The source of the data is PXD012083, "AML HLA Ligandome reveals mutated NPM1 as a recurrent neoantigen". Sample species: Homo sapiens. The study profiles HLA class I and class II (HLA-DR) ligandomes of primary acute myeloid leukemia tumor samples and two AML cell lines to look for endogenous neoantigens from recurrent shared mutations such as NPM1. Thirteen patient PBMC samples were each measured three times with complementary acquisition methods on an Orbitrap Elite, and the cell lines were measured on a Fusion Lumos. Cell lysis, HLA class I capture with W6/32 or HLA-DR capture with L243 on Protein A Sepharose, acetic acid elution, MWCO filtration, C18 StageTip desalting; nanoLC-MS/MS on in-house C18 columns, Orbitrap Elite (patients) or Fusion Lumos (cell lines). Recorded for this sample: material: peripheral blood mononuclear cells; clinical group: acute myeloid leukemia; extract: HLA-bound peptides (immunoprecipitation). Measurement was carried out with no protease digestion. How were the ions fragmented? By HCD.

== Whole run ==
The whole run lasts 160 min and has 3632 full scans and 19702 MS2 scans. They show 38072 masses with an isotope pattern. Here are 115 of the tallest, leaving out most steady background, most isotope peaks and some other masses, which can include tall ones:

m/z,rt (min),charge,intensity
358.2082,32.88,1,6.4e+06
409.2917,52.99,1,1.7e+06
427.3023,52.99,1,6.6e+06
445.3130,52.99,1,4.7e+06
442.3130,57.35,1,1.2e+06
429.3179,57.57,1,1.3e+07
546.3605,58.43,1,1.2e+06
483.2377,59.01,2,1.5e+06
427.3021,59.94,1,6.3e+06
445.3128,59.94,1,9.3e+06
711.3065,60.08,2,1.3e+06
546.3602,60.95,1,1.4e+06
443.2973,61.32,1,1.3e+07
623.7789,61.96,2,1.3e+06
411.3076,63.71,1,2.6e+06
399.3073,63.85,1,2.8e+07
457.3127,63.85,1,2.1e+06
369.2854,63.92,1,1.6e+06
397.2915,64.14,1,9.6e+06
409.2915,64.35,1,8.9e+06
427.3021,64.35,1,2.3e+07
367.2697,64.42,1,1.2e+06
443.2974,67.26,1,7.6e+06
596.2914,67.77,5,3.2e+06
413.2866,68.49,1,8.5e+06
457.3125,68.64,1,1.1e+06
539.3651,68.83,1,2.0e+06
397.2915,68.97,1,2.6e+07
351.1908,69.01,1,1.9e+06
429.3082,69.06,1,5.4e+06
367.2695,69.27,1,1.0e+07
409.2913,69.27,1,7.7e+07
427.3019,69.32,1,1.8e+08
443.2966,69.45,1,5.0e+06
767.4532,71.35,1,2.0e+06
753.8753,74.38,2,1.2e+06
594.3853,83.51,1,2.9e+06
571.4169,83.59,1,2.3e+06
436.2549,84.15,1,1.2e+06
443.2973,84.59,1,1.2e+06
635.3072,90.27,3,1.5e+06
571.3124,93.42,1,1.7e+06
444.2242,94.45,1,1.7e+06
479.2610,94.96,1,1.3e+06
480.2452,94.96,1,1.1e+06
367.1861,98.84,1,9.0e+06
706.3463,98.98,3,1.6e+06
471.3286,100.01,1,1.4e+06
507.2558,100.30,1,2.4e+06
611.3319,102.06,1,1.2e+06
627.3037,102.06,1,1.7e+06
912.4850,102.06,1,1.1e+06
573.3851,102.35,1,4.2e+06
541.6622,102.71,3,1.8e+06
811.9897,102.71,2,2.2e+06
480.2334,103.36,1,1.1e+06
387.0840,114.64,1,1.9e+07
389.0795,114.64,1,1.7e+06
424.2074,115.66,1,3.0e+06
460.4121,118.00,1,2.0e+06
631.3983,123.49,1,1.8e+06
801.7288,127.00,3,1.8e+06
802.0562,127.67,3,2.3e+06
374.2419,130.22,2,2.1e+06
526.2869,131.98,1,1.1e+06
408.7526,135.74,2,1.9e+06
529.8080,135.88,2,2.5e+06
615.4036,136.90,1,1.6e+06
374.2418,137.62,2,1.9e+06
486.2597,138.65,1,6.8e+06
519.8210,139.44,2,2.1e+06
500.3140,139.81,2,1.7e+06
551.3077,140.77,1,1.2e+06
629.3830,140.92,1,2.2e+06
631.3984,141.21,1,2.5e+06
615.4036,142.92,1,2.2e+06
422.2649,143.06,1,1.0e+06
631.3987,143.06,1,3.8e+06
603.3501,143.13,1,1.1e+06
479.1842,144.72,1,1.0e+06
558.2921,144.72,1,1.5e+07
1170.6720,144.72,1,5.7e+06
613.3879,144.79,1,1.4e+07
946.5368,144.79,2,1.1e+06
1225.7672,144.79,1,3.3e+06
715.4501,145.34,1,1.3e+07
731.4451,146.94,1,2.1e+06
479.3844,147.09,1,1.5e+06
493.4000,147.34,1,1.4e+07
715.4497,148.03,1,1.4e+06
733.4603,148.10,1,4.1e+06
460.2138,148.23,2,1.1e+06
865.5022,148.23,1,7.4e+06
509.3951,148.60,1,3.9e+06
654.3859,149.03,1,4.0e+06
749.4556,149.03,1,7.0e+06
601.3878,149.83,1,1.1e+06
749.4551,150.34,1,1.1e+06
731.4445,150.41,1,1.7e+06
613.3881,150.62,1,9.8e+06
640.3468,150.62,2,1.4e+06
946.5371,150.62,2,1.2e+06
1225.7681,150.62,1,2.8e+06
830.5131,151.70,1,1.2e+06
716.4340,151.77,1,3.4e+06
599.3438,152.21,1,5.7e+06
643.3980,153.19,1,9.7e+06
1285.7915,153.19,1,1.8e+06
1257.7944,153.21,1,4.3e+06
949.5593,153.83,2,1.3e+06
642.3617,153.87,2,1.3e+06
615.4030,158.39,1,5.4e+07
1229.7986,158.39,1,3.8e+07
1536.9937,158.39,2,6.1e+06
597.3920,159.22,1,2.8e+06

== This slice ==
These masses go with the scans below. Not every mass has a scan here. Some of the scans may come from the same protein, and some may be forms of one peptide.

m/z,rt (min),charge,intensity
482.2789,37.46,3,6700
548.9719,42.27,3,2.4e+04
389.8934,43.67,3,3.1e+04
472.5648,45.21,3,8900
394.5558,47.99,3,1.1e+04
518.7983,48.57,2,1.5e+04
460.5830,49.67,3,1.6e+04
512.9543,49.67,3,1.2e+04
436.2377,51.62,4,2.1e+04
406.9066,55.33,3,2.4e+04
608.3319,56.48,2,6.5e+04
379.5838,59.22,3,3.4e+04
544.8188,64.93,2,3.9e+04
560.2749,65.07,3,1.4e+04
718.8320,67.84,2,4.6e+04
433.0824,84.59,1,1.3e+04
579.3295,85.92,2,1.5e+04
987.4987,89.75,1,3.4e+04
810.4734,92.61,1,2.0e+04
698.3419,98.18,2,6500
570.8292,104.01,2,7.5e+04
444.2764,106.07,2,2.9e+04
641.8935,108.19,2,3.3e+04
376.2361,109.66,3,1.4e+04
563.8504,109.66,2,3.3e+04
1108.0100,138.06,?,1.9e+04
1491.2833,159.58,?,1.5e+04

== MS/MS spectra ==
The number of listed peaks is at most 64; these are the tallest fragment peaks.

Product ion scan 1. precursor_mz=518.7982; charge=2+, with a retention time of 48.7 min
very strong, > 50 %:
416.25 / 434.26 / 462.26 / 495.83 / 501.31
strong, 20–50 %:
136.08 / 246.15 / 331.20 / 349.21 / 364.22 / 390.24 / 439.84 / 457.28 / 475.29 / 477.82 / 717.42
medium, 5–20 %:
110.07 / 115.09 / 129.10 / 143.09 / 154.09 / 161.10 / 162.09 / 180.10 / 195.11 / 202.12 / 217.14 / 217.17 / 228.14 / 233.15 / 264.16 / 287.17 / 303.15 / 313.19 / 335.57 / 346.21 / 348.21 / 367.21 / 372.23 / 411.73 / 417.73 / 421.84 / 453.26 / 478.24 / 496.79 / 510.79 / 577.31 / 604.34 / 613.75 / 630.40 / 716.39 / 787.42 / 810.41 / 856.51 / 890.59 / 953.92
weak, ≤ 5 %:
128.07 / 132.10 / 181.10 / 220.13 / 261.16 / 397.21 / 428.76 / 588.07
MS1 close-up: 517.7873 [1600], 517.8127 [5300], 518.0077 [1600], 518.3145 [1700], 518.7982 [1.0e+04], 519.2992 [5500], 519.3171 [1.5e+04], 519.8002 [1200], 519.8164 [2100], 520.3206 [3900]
Assignment: YRSAVRATL, 0.99
Source protein: Branched-chain-amino-acid aminotransferase, cytosolic (BCAT1, P54687)
Peak labels: y1 = 132.10 | Imm-Y = 136.08 | y2 = 233.15 | b2-NH3 = 303.15 | b6²⁺ = 367.21 | y8-NH3²⁺ = 428.76 | b8²⁺ = 453.26 | b4 = 478.24 | b5 = 577.31 | y6 = 630.40 | b6-NH3 = 716.39 | y7 = 717.42 | b7-NH3 = 787.42 | y8-NH3 = 856.51

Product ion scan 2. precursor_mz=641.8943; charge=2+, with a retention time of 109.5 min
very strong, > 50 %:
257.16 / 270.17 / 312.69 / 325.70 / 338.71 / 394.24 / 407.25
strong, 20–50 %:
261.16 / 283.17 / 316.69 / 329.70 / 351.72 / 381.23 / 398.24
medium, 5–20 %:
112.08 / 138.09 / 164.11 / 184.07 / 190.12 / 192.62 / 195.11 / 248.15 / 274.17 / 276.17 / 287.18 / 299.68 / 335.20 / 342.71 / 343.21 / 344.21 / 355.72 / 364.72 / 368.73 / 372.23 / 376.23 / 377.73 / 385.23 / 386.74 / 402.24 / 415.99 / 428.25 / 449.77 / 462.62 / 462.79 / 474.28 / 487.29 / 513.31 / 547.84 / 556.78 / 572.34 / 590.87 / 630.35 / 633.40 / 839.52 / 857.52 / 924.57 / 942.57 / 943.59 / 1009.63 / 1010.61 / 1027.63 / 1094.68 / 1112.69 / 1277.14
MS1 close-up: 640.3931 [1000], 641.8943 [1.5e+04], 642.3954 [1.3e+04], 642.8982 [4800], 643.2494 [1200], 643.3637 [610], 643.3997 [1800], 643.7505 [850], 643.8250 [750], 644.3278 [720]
Assignment: no peptide assigned

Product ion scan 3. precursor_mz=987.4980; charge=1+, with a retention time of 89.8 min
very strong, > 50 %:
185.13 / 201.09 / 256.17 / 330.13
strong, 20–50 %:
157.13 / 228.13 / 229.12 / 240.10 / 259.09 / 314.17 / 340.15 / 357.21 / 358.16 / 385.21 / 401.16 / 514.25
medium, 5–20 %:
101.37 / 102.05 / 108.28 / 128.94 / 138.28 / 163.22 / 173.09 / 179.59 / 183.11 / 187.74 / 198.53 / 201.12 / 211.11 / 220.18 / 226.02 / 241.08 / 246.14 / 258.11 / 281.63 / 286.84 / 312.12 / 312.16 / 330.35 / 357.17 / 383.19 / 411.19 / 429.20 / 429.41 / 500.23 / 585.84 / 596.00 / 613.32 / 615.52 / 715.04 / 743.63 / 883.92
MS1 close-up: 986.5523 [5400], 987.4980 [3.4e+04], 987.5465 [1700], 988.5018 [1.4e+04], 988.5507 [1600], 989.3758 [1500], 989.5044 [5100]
Assignment: ALAEEVEQV, 0.95
Source protein: Apolipoprotein L2 (APOL2, Q9BQE5)
Peak labels: Imm-E = 102.05 | a2 = 157.13 | b2 = 185.13 | y2-H2O = 228.13 | y2 = 246.14 | b3 = 256.17 | int AEE-H2O = 312.12 | int LAE = 314.17 | int AEE = 330.13 | int EEV-H2O = 340.15 | a4 = 357.21 | int EEV = 358.16 | b4 = 385.21 | int AEEV = 429.20 | b5 = 514.25 | b6 = 613.32

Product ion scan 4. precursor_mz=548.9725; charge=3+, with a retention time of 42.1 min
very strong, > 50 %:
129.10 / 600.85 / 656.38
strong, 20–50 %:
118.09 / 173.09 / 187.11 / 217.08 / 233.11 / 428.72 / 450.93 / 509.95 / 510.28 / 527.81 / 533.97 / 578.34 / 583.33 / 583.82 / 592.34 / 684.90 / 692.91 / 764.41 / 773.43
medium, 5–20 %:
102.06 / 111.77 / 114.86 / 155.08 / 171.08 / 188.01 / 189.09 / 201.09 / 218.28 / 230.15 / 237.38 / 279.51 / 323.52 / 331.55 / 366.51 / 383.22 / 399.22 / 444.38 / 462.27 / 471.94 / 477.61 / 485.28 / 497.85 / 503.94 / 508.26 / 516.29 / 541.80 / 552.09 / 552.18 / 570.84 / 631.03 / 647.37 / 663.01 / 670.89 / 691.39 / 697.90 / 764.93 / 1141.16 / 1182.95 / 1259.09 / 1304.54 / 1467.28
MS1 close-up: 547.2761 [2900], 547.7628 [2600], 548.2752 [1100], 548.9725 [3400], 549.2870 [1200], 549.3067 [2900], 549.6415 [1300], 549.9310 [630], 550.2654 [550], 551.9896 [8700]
Assignment: EATRQNRIITKTDV, 0.99
Source protein: Structural maintenance of chromosomes flexible hinge domain-containing protein 1 (SMCHD1, A6NHR9)
Peak labels: a1 = 102.06 | y1 = 118.09 | a2 = 173.09 | b2 = 201.09 | y2 = 233.11 | b7²⁺ = 428.72 | b9²⁺ = 541.80 | b10-H2O²⁺ = 583.33 | b10-NH3²⁺ = 583.82 | b10²⁺ = 592.34 | b11-H2O²⁺ = 647.37 | b11²⁺ = 656.38 | b12-H2O²⁺ = 697.90 | b13²⁺ = 764.41

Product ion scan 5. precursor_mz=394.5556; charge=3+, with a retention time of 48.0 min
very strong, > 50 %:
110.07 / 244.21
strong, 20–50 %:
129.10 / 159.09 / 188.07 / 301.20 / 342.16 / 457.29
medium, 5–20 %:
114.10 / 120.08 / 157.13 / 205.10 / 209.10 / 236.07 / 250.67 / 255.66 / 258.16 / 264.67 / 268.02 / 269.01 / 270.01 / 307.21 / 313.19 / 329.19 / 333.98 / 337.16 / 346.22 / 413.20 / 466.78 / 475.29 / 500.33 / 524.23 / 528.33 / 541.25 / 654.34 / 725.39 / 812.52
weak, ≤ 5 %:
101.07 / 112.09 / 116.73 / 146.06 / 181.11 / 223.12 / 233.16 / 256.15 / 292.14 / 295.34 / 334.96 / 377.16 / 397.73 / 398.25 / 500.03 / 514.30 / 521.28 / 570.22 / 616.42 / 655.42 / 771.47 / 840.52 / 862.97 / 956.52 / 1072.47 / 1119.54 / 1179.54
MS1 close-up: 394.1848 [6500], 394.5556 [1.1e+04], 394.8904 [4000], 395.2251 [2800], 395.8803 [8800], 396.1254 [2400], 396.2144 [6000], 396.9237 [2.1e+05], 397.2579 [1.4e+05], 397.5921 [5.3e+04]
Assignment: RTAKALQAHW, 0.99
Source protein: Microspherule protein 1 (MCRS1, Q96EZ8)
Peak labels: Imm-Q = 101.07 | Imm-H = 110.07 | Imm-R-NH3 = 112.09 | Imm-W = 159.09 | y1 = 205.10 | b5-H2O²⁺ = 255.66 | b5-NH3²⁺ = 256.15 | b2 = 258.16 | b5²⁺ = 264.67 | a3 = 301.20 | int ALQ = 313.19 | b3 = 329.19 | int QAH = 337.16 | y2 = 342.16 | y3 = 413.20 | b4 = 457.29 | a5 = 500.33 | y4-NH3 = 524.23 | b5 = 528.33 | y4 = 541.25 | y5 = 654.34 | y6 = 725.39 | a8 = 812.52 | b8 = 840.52

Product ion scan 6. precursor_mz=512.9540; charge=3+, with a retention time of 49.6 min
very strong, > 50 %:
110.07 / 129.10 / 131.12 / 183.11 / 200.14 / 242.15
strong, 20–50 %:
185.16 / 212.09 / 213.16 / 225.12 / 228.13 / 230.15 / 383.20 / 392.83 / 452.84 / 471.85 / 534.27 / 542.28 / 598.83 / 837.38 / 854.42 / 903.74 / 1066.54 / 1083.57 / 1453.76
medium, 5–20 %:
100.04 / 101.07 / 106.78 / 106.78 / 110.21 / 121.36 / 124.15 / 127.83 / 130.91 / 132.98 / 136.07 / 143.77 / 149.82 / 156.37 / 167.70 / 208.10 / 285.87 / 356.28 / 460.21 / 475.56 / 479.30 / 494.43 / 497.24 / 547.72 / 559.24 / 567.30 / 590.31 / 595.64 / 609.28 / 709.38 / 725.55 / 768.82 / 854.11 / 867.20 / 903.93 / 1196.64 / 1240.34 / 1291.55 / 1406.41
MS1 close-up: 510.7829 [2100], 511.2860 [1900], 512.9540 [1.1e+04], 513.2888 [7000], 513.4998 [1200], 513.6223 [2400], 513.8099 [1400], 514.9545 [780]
Assignment: LQVLTKNKDNHNL, 0.99
Source protein: mRNA-decapping enzyme 1A (DCP1A, Q9NPI6)
Peak labels: Imm-Q = 101.07 | Imm-H = 110.07 | b2-NH3 = 225.12 | b2 = 242.15 | y3 = 383.20 | y4 = 497.24 | y9²⁺ = 542.28 | y10-NH3²⁺ = 590.31 | y10²⁺ = 598.83 | y7-NH3 = 837.38 | y7 = 854.42 | y9-NH3 = 1066.54 | y9 = 1083.57 | y10 = 1196.64

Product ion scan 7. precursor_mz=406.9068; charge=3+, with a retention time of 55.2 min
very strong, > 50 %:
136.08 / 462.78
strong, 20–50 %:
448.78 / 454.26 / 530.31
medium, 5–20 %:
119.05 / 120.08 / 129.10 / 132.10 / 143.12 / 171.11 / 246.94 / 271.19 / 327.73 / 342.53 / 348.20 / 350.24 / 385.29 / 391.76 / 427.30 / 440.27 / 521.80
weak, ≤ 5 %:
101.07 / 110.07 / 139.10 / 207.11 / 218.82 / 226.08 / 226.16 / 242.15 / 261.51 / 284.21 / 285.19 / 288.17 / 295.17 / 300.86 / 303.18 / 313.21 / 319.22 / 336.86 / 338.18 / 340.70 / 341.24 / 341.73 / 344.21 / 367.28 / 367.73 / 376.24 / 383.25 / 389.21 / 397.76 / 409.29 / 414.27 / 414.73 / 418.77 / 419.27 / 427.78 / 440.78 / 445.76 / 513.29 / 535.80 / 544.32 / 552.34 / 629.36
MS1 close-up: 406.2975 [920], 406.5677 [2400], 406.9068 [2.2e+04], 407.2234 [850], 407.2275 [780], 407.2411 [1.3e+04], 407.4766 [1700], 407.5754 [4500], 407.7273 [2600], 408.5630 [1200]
Assignment: RRKQLQNYL, 0.98
Source protein: Sorting nexin-29 (SNX29, Q8TEQ0)
Peak labels: Imm-Q = 101.07 | y1 = 132.10 | Imm-Y = 136.08 | int QL = 242.15 | b4²⁺ = 285.19 | y2 = 295.17 | b2 = 313.21 | b5²⁺ = 341.73 | b7-NH3²⁺ = 454.26 | b7²⁺ = 462.78 | b8-NH3²⁺ = 535.80 | b8²⁺ = 544.32 | b4-NH3 = 552.34

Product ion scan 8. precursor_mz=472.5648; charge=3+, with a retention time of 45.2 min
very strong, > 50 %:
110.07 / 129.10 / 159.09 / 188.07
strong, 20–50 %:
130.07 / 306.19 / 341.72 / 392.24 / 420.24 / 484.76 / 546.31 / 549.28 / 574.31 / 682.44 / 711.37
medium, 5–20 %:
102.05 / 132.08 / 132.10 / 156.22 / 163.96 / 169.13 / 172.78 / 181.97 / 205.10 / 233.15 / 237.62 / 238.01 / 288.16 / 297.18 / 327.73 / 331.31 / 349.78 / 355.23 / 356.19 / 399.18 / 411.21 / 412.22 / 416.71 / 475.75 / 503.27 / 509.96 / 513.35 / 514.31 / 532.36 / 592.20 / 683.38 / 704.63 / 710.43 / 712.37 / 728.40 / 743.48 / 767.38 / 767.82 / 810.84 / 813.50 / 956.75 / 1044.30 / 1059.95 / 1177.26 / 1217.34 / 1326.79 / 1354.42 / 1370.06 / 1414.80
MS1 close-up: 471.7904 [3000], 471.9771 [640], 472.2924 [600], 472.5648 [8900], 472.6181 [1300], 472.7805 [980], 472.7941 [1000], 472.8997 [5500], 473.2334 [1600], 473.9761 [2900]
Assignment: RAFQAHKEENW, 0.99
Source protein: PCI domain-containing protein 2 (PCID2, Q5JVF3)
Peak labels: Imm-E = 102.05 | Imm-H = 110.07 | Imm-W = 159.09 | y1 = 205.10 | b6²⁺ = 356.19 | b7²⁺ = 420.24 | b8-H2O²⁺ = 475.75 | b8²⁺ = 484.76 | b4 = 503.27 | a5 = 546.31 | b9²⁺ = 549.28 | b5 = 574.31 | a6 = 683.38 | b6 = 711.37

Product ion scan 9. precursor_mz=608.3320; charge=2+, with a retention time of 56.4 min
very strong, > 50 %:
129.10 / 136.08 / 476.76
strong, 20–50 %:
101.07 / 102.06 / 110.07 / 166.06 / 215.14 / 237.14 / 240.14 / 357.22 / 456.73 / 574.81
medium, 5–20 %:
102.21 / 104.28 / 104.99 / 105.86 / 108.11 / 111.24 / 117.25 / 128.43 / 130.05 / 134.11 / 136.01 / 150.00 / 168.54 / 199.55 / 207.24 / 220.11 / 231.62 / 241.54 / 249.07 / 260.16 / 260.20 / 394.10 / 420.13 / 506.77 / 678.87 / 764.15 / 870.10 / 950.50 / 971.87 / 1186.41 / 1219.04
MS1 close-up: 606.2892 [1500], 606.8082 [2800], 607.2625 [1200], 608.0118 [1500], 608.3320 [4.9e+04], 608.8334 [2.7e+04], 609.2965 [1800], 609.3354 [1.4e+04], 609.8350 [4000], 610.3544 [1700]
Assignment: no reliable match

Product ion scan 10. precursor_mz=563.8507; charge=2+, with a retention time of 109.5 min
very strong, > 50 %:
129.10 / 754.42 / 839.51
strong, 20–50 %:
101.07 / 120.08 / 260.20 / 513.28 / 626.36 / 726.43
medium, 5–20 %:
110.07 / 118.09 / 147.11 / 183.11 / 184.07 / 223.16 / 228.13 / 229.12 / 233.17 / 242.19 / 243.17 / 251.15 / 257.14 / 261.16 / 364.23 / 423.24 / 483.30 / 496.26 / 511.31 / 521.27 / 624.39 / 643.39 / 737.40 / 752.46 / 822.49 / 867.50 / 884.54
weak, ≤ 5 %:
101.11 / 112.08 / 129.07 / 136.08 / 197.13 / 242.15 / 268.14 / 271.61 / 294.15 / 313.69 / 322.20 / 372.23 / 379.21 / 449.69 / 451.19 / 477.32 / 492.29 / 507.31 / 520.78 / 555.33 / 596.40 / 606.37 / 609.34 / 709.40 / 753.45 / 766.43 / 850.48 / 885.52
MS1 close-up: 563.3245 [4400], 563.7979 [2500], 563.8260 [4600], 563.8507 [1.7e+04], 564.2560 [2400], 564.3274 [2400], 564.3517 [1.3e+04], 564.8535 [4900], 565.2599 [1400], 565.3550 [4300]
Assignment: QRLDLQIKL, 0.95
Source protein: LysM and putative peptidoglycan-binding domain-containing protein 2 (LYSMD2, Q8IV50)
Peak labels: a1 = 101.07 | Imm-K = 101.11 | y2-H2O = 242.19 | y2-NH3 = 243.17 | b4²⁺ = 257.14 | y2 = 260.20 | b2-NH3 = 268.14 | b5²⁺ = 313.69 | b4-NH3 = 496.26 | b4 = 513.28 | b5-NH3 = 609.34 | b5 = 626.36 | a6 = 726.43 | b6-NH3 = 737.40 | b6 = 754.42 | a7 = 839.51 | b7-NH3 = 850.48 | b7 = 867.50

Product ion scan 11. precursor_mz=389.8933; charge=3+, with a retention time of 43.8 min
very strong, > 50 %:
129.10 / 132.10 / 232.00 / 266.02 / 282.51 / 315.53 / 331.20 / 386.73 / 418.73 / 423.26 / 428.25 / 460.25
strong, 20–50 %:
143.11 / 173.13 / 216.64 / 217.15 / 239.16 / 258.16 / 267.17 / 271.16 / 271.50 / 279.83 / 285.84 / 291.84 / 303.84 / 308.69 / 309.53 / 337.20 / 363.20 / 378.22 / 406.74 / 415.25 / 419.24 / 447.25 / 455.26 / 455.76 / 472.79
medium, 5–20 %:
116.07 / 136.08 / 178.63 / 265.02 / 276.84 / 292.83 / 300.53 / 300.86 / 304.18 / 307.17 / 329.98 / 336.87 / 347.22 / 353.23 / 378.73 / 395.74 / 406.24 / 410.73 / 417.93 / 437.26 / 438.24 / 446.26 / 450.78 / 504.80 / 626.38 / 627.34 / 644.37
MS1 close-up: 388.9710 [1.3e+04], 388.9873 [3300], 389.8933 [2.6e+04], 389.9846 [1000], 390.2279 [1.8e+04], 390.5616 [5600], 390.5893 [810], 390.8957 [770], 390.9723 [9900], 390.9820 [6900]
Assignment: RRFTM[+15.9949]KTVL, 0.60; anything else, 0.40
Source protein: Casein kinase I isoform alpha-like (CSNK1A1L, Q8N752) (or a close relative), if the peptide is right
Peak labels: y1 = 132.10 | y5²⁺ = 304.18 | b6²⁺ = 418.73 | b7-H2O²⁺ = 460.25 | b5-CH4SO = 644.37

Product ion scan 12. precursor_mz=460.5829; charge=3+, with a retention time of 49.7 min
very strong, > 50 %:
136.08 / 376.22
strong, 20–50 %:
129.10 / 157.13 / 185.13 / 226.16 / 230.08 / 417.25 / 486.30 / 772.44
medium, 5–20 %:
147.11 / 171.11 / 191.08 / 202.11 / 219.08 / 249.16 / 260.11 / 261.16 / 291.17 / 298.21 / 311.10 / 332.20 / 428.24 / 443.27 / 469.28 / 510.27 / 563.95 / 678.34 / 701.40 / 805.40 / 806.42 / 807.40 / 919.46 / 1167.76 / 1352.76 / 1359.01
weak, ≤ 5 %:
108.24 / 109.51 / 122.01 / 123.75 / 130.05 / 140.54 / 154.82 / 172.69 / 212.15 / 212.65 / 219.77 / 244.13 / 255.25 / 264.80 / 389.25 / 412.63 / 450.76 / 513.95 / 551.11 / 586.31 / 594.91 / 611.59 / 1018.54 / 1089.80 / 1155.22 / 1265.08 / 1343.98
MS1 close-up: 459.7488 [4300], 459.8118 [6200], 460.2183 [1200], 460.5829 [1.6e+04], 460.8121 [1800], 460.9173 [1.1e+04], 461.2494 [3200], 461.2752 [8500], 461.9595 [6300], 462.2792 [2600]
Assignment: IALYM[+15.9949]ASQPKNK, 0.99
Source protein: Cytochrome c oxidase subunit 7A2-like, mitochondrial (COX7A2L, O14548)
Peak labels: y1-H2O = 129.10 | Imm-Y = 136.08 | y1 = 147.11 | a2 = 157.13 | b2 = 185.13 | y2-NH3 = 244.13 | y2 = 261.16 | b3 = 298.21 | y3 = 389.25 | b4-H2O = 443.27 | y4-NH3 = 469.28 | y4 = 486.30 | y6 = 701.40 | y8 = 919.46

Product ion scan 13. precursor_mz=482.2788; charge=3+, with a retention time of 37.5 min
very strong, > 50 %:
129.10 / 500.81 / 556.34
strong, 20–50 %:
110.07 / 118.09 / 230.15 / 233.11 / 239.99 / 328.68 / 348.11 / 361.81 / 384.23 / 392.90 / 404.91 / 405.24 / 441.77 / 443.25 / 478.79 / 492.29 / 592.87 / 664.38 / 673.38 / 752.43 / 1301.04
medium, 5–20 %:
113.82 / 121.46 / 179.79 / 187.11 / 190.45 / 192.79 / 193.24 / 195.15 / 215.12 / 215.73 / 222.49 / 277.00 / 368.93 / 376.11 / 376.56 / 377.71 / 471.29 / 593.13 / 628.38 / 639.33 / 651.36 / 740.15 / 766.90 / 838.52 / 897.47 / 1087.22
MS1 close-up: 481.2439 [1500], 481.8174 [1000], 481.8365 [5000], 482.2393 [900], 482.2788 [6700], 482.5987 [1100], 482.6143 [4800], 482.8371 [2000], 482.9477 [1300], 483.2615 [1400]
Relative to scan 4, this peptide measures about 200.08 Da lighter. Recurring here: that scan's y1 and y2. Moved by the same mass, divided by the ion's charge: scan 4's b7²⁺ to 328.68 (b5²⁺ here), b9²⁺ to 441.77 (b7²⁺ here), b10²⁺ to 492.29 (b8²⁺ here), b11²⁺ to 556.34 (b9²⁺ here), b13²⁺ to 664.38 (b11²⁺ here).
Assignment: TRQNRIITKTDV, 0.98
Source protein: Structural maintenance of chromosomes flexible hinge domain-containing protein 1 (SMCHD1, A6NHR9)
Peak labels: y1 = 118.09 | y2 = 233.11 | b5²⁺ = 328.68 | int NRI = 384.23 | b7²⁺ = 441.77 | b8²⁺ = 492.29 | b9²⁺ = 556.34 | b5-NH3 = 639.33 | b11²⁺ = 664.38 | b6-NH3 = 752.43

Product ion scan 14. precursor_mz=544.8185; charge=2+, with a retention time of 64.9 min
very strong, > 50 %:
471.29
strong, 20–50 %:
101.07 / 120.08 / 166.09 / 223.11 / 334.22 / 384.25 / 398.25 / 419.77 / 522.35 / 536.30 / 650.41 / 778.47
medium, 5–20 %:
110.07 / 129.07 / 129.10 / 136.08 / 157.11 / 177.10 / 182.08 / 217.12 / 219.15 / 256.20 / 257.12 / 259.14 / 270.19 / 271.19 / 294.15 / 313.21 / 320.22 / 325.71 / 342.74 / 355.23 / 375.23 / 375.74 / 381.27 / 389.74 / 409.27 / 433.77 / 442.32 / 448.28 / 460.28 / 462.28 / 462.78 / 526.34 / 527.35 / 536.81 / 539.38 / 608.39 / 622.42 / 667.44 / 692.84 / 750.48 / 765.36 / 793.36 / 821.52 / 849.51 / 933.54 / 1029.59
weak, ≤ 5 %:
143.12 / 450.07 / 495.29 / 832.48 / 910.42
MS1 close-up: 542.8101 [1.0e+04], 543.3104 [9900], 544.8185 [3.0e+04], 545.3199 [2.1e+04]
Assignment: RRILQQAGF, 0.99
Source protein: Transforming growth factor-beta receptor-associated protein 1 (TGFBRAP1, Q8WUH2)
Peak labels: Imm-Q = 101.07 | Imm-F = 120.08 | int AG = 129.07 | y1 = 166.09 | y2 = 223.11 | int QQ = 257.12 | b4²⁺ = 270.19 | y3 = 294.15 | b2 = 313.21 | b5-NH3²⁺ = 325.71 | b5²⁺ = 334.22 | b6-NH3²⁺ = 389.74 | b6²⁺ = 398.25 | b3-NH3 = 409.27 | b7²⁺ = 433.77 | b8²⁺ = 462.28 | b4-NH3 = 522.35 | b4 = 539.38 | b5-NH3 = 650.41 | b5 = 667.44 | b6-NH3 = 778.47 | b7-NH3 = 849.51

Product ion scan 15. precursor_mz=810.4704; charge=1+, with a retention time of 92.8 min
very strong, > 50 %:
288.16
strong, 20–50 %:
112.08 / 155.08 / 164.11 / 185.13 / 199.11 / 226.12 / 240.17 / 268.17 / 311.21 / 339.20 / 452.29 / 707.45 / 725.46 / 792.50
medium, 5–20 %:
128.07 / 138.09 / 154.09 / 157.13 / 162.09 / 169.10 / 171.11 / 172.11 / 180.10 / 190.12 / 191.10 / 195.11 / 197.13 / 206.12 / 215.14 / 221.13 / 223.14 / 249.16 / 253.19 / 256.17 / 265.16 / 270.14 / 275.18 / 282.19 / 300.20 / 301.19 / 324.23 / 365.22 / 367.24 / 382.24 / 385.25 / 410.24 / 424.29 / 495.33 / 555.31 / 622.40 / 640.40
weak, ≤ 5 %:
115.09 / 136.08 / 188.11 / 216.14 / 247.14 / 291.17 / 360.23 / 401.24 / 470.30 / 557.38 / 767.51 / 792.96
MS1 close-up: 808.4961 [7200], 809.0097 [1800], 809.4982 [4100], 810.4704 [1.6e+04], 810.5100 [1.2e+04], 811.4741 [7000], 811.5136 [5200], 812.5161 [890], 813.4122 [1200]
Assignment: ALAPGLPTA, 0.90
Source protein: Neudesin (NENF, Q9UMX5)
Peak labels: a2 = 157.13 | b2 = 185.13 | y2 = 191.10 | int APG = 226.12 | b3 = 256.17 | int PGL = 268.17 | y3-H2O = 270.14 | y3 = 288.16 | int LAPG = 339.20 | int PGLP = 365.22 | a5 = 382.24 | y4 = 401.24 | b5 = 410.24 | y6 = 555.31

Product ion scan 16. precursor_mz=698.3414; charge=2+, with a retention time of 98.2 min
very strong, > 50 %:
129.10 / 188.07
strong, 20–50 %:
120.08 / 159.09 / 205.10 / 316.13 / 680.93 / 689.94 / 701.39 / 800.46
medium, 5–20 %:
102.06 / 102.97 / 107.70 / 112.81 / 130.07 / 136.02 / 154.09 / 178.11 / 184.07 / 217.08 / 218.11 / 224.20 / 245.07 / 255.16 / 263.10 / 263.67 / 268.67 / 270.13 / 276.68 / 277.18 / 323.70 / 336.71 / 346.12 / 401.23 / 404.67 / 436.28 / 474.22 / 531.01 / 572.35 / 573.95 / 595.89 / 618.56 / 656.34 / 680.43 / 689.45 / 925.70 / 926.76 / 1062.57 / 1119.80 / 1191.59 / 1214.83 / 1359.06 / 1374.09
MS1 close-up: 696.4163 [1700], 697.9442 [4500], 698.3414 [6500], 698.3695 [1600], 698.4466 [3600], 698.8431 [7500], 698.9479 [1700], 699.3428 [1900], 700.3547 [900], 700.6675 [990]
Assignment: KVKSEEVFDEW, 0.90
Source protein: Oxysterol-binding protein-related protein 3 (OSBPL3, Q9H4L5)
Peak labels: Imm-E = 102.06 | Imm-F = 120.08 | Imm-W = 159.09 | y1 = 205.10 | y2-H2O = 316.13 | int KSEE = 474.22 | b5 = 572.35 | b6 = 701.39 | b7 = 800.46 | b9 = 1062.57 | b10 = 1191.59

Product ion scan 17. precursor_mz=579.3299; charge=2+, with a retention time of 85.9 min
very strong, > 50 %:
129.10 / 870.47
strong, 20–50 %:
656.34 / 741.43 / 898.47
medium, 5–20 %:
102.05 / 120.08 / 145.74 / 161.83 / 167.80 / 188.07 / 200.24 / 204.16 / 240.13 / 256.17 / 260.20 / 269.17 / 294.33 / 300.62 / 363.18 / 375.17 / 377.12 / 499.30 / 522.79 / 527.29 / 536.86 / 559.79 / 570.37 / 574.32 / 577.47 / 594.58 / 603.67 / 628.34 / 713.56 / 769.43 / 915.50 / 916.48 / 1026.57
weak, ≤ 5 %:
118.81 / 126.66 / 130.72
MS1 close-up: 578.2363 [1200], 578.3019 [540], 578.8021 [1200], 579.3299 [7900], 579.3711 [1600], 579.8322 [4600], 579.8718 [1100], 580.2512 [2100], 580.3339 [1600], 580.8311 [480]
Assignment: RLQEELEKL, 0.90
Source protein: Ribosome-binding protein 1 (RRBP1, Q9P2E9)
Peak labels: Imm-E = 102.05 | y2 = 260.20 | a4 = 499.30 | b4 = 527.29 | a5 = 628.34 | b5 = 656.34 | a6 = 741.43 | b6 = 769.43 | y7-H2O = 870.47 | b7 = 898.47 | b8 = 1026.57

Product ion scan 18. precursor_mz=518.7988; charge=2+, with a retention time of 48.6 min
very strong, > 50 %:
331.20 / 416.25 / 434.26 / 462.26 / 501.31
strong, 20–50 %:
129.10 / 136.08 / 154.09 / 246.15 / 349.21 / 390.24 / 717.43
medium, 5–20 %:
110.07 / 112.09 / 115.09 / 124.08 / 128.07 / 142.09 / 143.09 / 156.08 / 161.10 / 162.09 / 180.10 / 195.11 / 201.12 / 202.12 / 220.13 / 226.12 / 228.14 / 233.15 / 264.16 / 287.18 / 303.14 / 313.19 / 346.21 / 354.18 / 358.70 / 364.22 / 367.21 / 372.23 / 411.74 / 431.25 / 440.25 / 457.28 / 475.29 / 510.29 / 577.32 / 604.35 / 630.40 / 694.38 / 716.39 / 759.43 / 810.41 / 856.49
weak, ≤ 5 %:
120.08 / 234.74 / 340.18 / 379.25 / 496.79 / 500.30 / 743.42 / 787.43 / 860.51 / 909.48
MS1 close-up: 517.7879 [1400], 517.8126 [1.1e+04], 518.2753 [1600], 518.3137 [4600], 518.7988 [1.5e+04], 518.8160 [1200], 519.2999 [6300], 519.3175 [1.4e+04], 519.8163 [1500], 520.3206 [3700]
The same precursor as scan 1 and at about the same time. Recurring here: that scan's b5, b6²⁺, y2, y6 and y7.
Assignment: YRSAVRATL, 0.99
Source protein: Branched-chain-amino-acid aminotransferase, cytosolic (BCAT1, P54687)
Peak labels: Imm-R-NH3 = 112.09 | Imm-Y = 136.08 | y2 = 233.15 | b2-NH3 = 303.14 | b6-NH3²⁺ = 358.70 | b6²⁺ = 367.21 | parent-NH3²⁺ = 510.29 | b5 = 577.32 | y6 = 630.40 | b6-NH3 = 716.39 | y7 = 717.43 | b7-NH3 = 787.43 | y8-NH3 = 856.49

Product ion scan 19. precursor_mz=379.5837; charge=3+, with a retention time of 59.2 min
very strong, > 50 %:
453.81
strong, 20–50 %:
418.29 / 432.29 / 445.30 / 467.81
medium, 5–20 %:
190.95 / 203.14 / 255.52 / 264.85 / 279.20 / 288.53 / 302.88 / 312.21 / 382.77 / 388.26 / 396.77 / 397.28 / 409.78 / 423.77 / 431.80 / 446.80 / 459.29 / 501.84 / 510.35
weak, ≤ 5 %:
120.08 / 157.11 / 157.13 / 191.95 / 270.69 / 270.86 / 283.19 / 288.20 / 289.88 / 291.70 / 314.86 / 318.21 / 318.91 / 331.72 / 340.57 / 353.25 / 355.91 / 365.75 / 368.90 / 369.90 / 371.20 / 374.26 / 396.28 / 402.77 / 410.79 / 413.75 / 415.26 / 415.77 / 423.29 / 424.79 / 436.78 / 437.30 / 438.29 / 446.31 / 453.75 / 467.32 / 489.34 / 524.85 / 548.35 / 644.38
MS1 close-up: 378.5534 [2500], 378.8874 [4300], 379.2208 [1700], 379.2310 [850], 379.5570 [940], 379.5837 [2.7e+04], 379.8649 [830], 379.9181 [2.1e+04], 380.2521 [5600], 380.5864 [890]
Assignment: RRLRPLAALA, 0.99
Source protein: Neudesin (NENF, Q9UMX5)
Peak labels: b2²⁺ = 157.11 | y2 = 203.14 | b4-NH3²⁺ = 283.19 | b4²⁺ = 291.70 | b5-NH3²⁺ = 331.72 | b6-NH3²⁺ = 388.26 | b6²⁺ = 396.77 | b7-H2O²⁺ = 423.29 | b7-NH3²⁺ = 423.77 | b7²⁺ = 432.29 | int RPLA = 438.29 | b8-NH3²⁺ = 459.29 | b8²⁺ = 467.81

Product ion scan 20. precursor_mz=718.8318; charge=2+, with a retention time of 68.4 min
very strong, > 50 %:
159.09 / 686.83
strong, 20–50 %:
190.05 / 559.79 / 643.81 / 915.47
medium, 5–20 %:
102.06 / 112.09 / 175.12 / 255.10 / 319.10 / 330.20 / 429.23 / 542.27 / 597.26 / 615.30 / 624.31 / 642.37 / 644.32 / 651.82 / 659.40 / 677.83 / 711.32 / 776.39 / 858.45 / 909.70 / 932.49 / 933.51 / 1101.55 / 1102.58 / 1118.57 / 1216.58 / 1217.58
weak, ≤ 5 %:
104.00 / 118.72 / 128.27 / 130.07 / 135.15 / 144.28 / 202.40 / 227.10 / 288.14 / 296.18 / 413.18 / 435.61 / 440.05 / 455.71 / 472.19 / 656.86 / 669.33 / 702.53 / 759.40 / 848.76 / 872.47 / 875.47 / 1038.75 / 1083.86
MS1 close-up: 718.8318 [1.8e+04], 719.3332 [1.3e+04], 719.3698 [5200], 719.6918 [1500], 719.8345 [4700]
Assignment: [+42.0106]-M[+15.9949]EWGSESAAVRR, 0.99
Source protein: Endoplasmic reticulum metallopeptidase 1 (ERMP1, Q7Z2K6)
Peak labels: Imm-E = 102.06 | Imm-R-NH3 = 112.09 | Imm-W = 159.09 | y1 = 175.12 | b1 = 190.05 | b2-CH4SO = 255.10 | b2 = 319.10 | y6²⁺ = 330.20 | y8-H2O²⁺ = 429.23 | y10²⁺ = 559.79 | y11-H2O²⁺ = 615.30 | y11²⁺ = 624.31 | y6-NH3 = 642.37 | y6 = 659.40 | parent-CH4SO²⁺ = 686.83 | y8-NH3 = 858.45 | y8 = 875.47 | y9-NH3 = 915.47 | y9 = 932.49 | y10-NH3 = 1101.55 | y10 = 1118.57

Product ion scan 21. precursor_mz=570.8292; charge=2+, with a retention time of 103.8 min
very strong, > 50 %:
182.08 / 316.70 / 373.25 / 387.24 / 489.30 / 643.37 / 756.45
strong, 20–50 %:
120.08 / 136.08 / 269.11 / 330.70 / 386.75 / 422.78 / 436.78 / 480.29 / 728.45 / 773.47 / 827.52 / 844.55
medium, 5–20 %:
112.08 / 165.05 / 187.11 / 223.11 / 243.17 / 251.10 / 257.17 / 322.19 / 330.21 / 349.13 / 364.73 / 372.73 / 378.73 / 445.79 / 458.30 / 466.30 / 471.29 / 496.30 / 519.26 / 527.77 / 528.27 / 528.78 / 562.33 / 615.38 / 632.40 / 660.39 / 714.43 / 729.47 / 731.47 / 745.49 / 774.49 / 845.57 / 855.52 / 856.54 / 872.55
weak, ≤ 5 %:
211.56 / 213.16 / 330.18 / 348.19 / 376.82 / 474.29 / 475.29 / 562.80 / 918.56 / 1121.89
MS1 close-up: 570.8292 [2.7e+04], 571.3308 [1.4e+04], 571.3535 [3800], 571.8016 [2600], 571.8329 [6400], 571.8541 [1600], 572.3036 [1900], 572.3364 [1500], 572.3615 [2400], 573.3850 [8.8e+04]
Assignment: RRLSFLVSY, 0.90
Source protein: Glutamine--tRNA ligase (QARS1, P47897)
Peak labels: Imm-F = 120.08 | Imm-Y = 136.08 | y1 = 182.08 | int VS = 187.11 | int LV = 213.16 | y2-H2O = 251.10 | b4²⁺ = 257.17 | y2 = 269.11 | b5-NH3²⁺ = 322.19 | b5²⁺ = 330.70 | int LSF = 348.19 | b6-NH3²⁺ = 378.73 | b6²⁺ = 387.24 | b7²⁺ = 436.78 | b8-H2O²⁺ = 471.29 | b8²⁺ = 480.29 | b4-NH3 = 496.30 | a5 = 632.40 | b5-NH3 = 643.37 | b5 = 660.39 | a6 = 745.49 | b6-NH3 = 756.45 | b6 = 773.47 | a7 = 844.55 | b7-NH3 = 855.52 | b7 = 872.55

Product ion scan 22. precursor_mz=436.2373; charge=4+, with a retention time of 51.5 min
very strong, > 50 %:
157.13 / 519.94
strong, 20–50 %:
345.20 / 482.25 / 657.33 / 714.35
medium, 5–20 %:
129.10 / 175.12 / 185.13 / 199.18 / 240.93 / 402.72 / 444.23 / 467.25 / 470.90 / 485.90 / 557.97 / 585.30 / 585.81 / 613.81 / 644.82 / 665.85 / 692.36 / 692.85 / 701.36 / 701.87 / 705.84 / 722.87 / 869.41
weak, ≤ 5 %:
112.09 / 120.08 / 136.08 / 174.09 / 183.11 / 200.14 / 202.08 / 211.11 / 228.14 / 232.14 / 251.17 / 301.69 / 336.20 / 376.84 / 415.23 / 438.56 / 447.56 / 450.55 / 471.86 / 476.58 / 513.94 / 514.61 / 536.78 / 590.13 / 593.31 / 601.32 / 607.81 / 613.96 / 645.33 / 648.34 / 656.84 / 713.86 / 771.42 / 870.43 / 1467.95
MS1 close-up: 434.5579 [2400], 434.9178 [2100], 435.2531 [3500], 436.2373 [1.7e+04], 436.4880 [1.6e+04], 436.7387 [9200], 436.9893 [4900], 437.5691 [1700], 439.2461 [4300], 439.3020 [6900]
Assignment: AIINSGPREDSTRIGR, 0.99
Source protein: Small ribosomal subunit protein uS7 (RPS5, P46782)
Peak labels: Imm-R-NH3 = 112.09 | a2 = 157.13 | int NS-CO = 174.09 | y1 = 175.12 | b2 = 185.13 | int IN-CO = 200.14 | int NS = 202.08 | int IN = 228.14 | y2 = 232.14 | y4²⁺ = 251.17 | y5²⁺ = 301.69 | y6-H2O²⁺ = 336.20 | y6²⁺ = 345.20 | y7²⁺ = 402.72 | y11³⁺ = 415.23 | y12³⁺ = 444.23 | y8²⁺ = 467.25 | y13³⁺ = 482.25 | y14³⁺ = 519.94 | y9-NH3²⁺ = 536.78 | y10-NH3²⁺ = 585.30 | y11-NH3²⁺ = 613.81 | y12-H2O²⁺ = 656.84 | y12-NH3²⁺ = 657.33 | y12²⁺ = 665.85 | y13-H2O²⁺ = 713.86 | y13-NH3²⁺ = 714.35 | y13²⁺ = 722.87

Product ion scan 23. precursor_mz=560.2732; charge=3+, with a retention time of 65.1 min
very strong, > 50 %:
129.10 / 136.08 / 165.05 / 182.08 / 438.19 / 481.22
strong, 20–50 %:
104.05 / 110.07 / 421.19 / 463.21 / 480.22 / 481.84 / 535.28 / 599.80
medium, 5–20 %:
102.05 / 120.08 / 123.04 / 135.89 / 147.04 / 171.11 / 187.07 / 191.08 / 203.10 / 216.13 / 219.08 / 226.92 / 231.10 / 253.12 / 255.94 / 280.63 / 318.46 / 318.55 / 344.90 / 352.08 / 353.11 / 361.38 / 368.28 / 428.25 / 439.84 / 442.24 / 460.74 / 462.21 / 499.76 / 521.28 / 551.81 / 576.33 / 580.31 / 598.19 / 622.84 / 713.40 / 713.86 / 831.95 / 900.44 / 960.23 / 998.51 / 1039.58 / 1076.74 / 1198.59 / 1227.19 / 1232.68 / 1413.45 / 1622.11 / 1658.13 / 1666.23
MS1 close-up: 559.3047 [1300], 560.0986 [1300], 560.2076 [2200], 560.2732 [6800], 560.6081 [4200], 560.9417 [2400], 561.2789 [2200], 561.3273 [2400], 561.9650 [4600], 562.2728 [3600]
Assignment: MSKTKGHLDAELDAY, 0.99
Source protein: Chromatin target of PRMT1 protein (CHTOP, Q9Y3Y2)
Peak labels: Imm-E = 102.05 | Imm-M = 104.05 | Imm-H = 110.07 | Imm-Y = 136.08 | y1 = 182.08 | int DA = 187.07 | a2 = 191.08 | int SK = 216.13 | b2 = 219.08 | y2 = 253.12 | b8²⁺ = 442.24 | y4-H2O = 463.21 | b9²⁺ = 499.76 | b10²⁺ = 535.28 | b11²⁺ = 599.80 | b13²⁺ = 713.86 | b9 = 998.51 | b11 = 1198.59

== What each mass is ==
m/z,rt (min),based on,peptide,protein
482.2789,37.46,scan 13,TRQNRIITKTDV,SMCHD1
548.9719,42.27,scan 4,EATRQNRIITKTDV,SMCHD1
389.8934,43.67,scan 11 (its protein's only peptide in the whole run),RRFTM[+15.9949]KTVL (uncertain),"CSNK1A1L (or a close relative), if the peptide is right (rests on one peptide)"
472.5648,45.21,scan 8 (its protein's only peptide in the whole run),RAFQAHKEENW,PCID2 (rests on one peptide)
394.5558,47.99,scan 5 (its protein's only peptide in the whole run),RTAKALQAHW,MCRS1 (rests on one peptide)
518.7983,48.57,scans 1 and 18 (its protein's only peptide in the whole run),YRSAVRATL,BCAT1 (rests on one peptide)
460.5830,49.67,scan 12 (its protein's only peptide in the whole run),IALYM[+15.9949]ASQPKNK,COX7A2L (rests on one peptide)
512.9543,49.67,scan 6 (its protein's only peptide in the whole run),LQVLTKNKDNHNL,DCP1A (rests on one peptide)
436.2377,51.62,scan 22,AIINSGPREDSTRIGR,RPS5
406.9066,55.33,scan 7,RRKQLQNYL,SNX29
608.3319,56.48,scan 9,not assigned,-
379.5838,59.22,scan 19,RRLRPLAALA,NENF
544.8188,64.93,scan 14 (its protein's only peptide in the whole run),RRILQQAGF,TGFBRAP1 (rests on one peptide)
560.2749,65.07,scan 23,MSKTKGHLDAELDAY,CHTOP
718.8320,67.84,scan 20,[+42.0106]-M[+15.9949]EWGSESAAVRR,ERMP1
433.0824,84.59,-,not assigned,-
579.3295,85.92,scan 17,RLQEELEKL,RRBP1
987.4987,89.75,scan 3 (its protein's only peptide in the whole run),ALAEEVEQV,APOL2 (rests on one peptide)
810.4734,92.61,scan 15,ALAPGLPTA,NENF
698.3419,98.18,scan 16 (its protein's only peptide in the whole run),KVKSEEVFDEW,OSBPL3 (rests on one peptide)
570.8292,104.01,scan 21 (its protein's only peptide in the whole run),RRLSFLVSY,QARS1 (rests on one peptide)
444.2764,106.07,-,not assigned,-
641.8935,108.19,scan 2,not assigned,-
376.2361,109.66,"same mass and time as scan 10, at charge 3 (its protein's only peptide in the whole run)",QRLDLQIKL,LYSMD2 (rests on one peptide)
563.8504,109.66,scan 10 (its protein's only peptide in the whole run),QRLDLQIKL,LYSMD2 (rests on one peptide)
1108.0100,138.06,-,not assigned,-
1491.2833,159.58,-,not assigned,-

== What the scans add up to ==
- Scans 4 and 13: 2 peptides of Structural maintenance of chromosomes flexible hinge domain-containing protein 1 (SMCHD1, A6NHR9). These scans cover residues 1992-2005 of its 2005 residues.
- Scans 15 and 19: 2 peptides of Neudesin (NENF, Q9UMX5). These scans cover residues 8-17 and 21-29 of its 172 residues.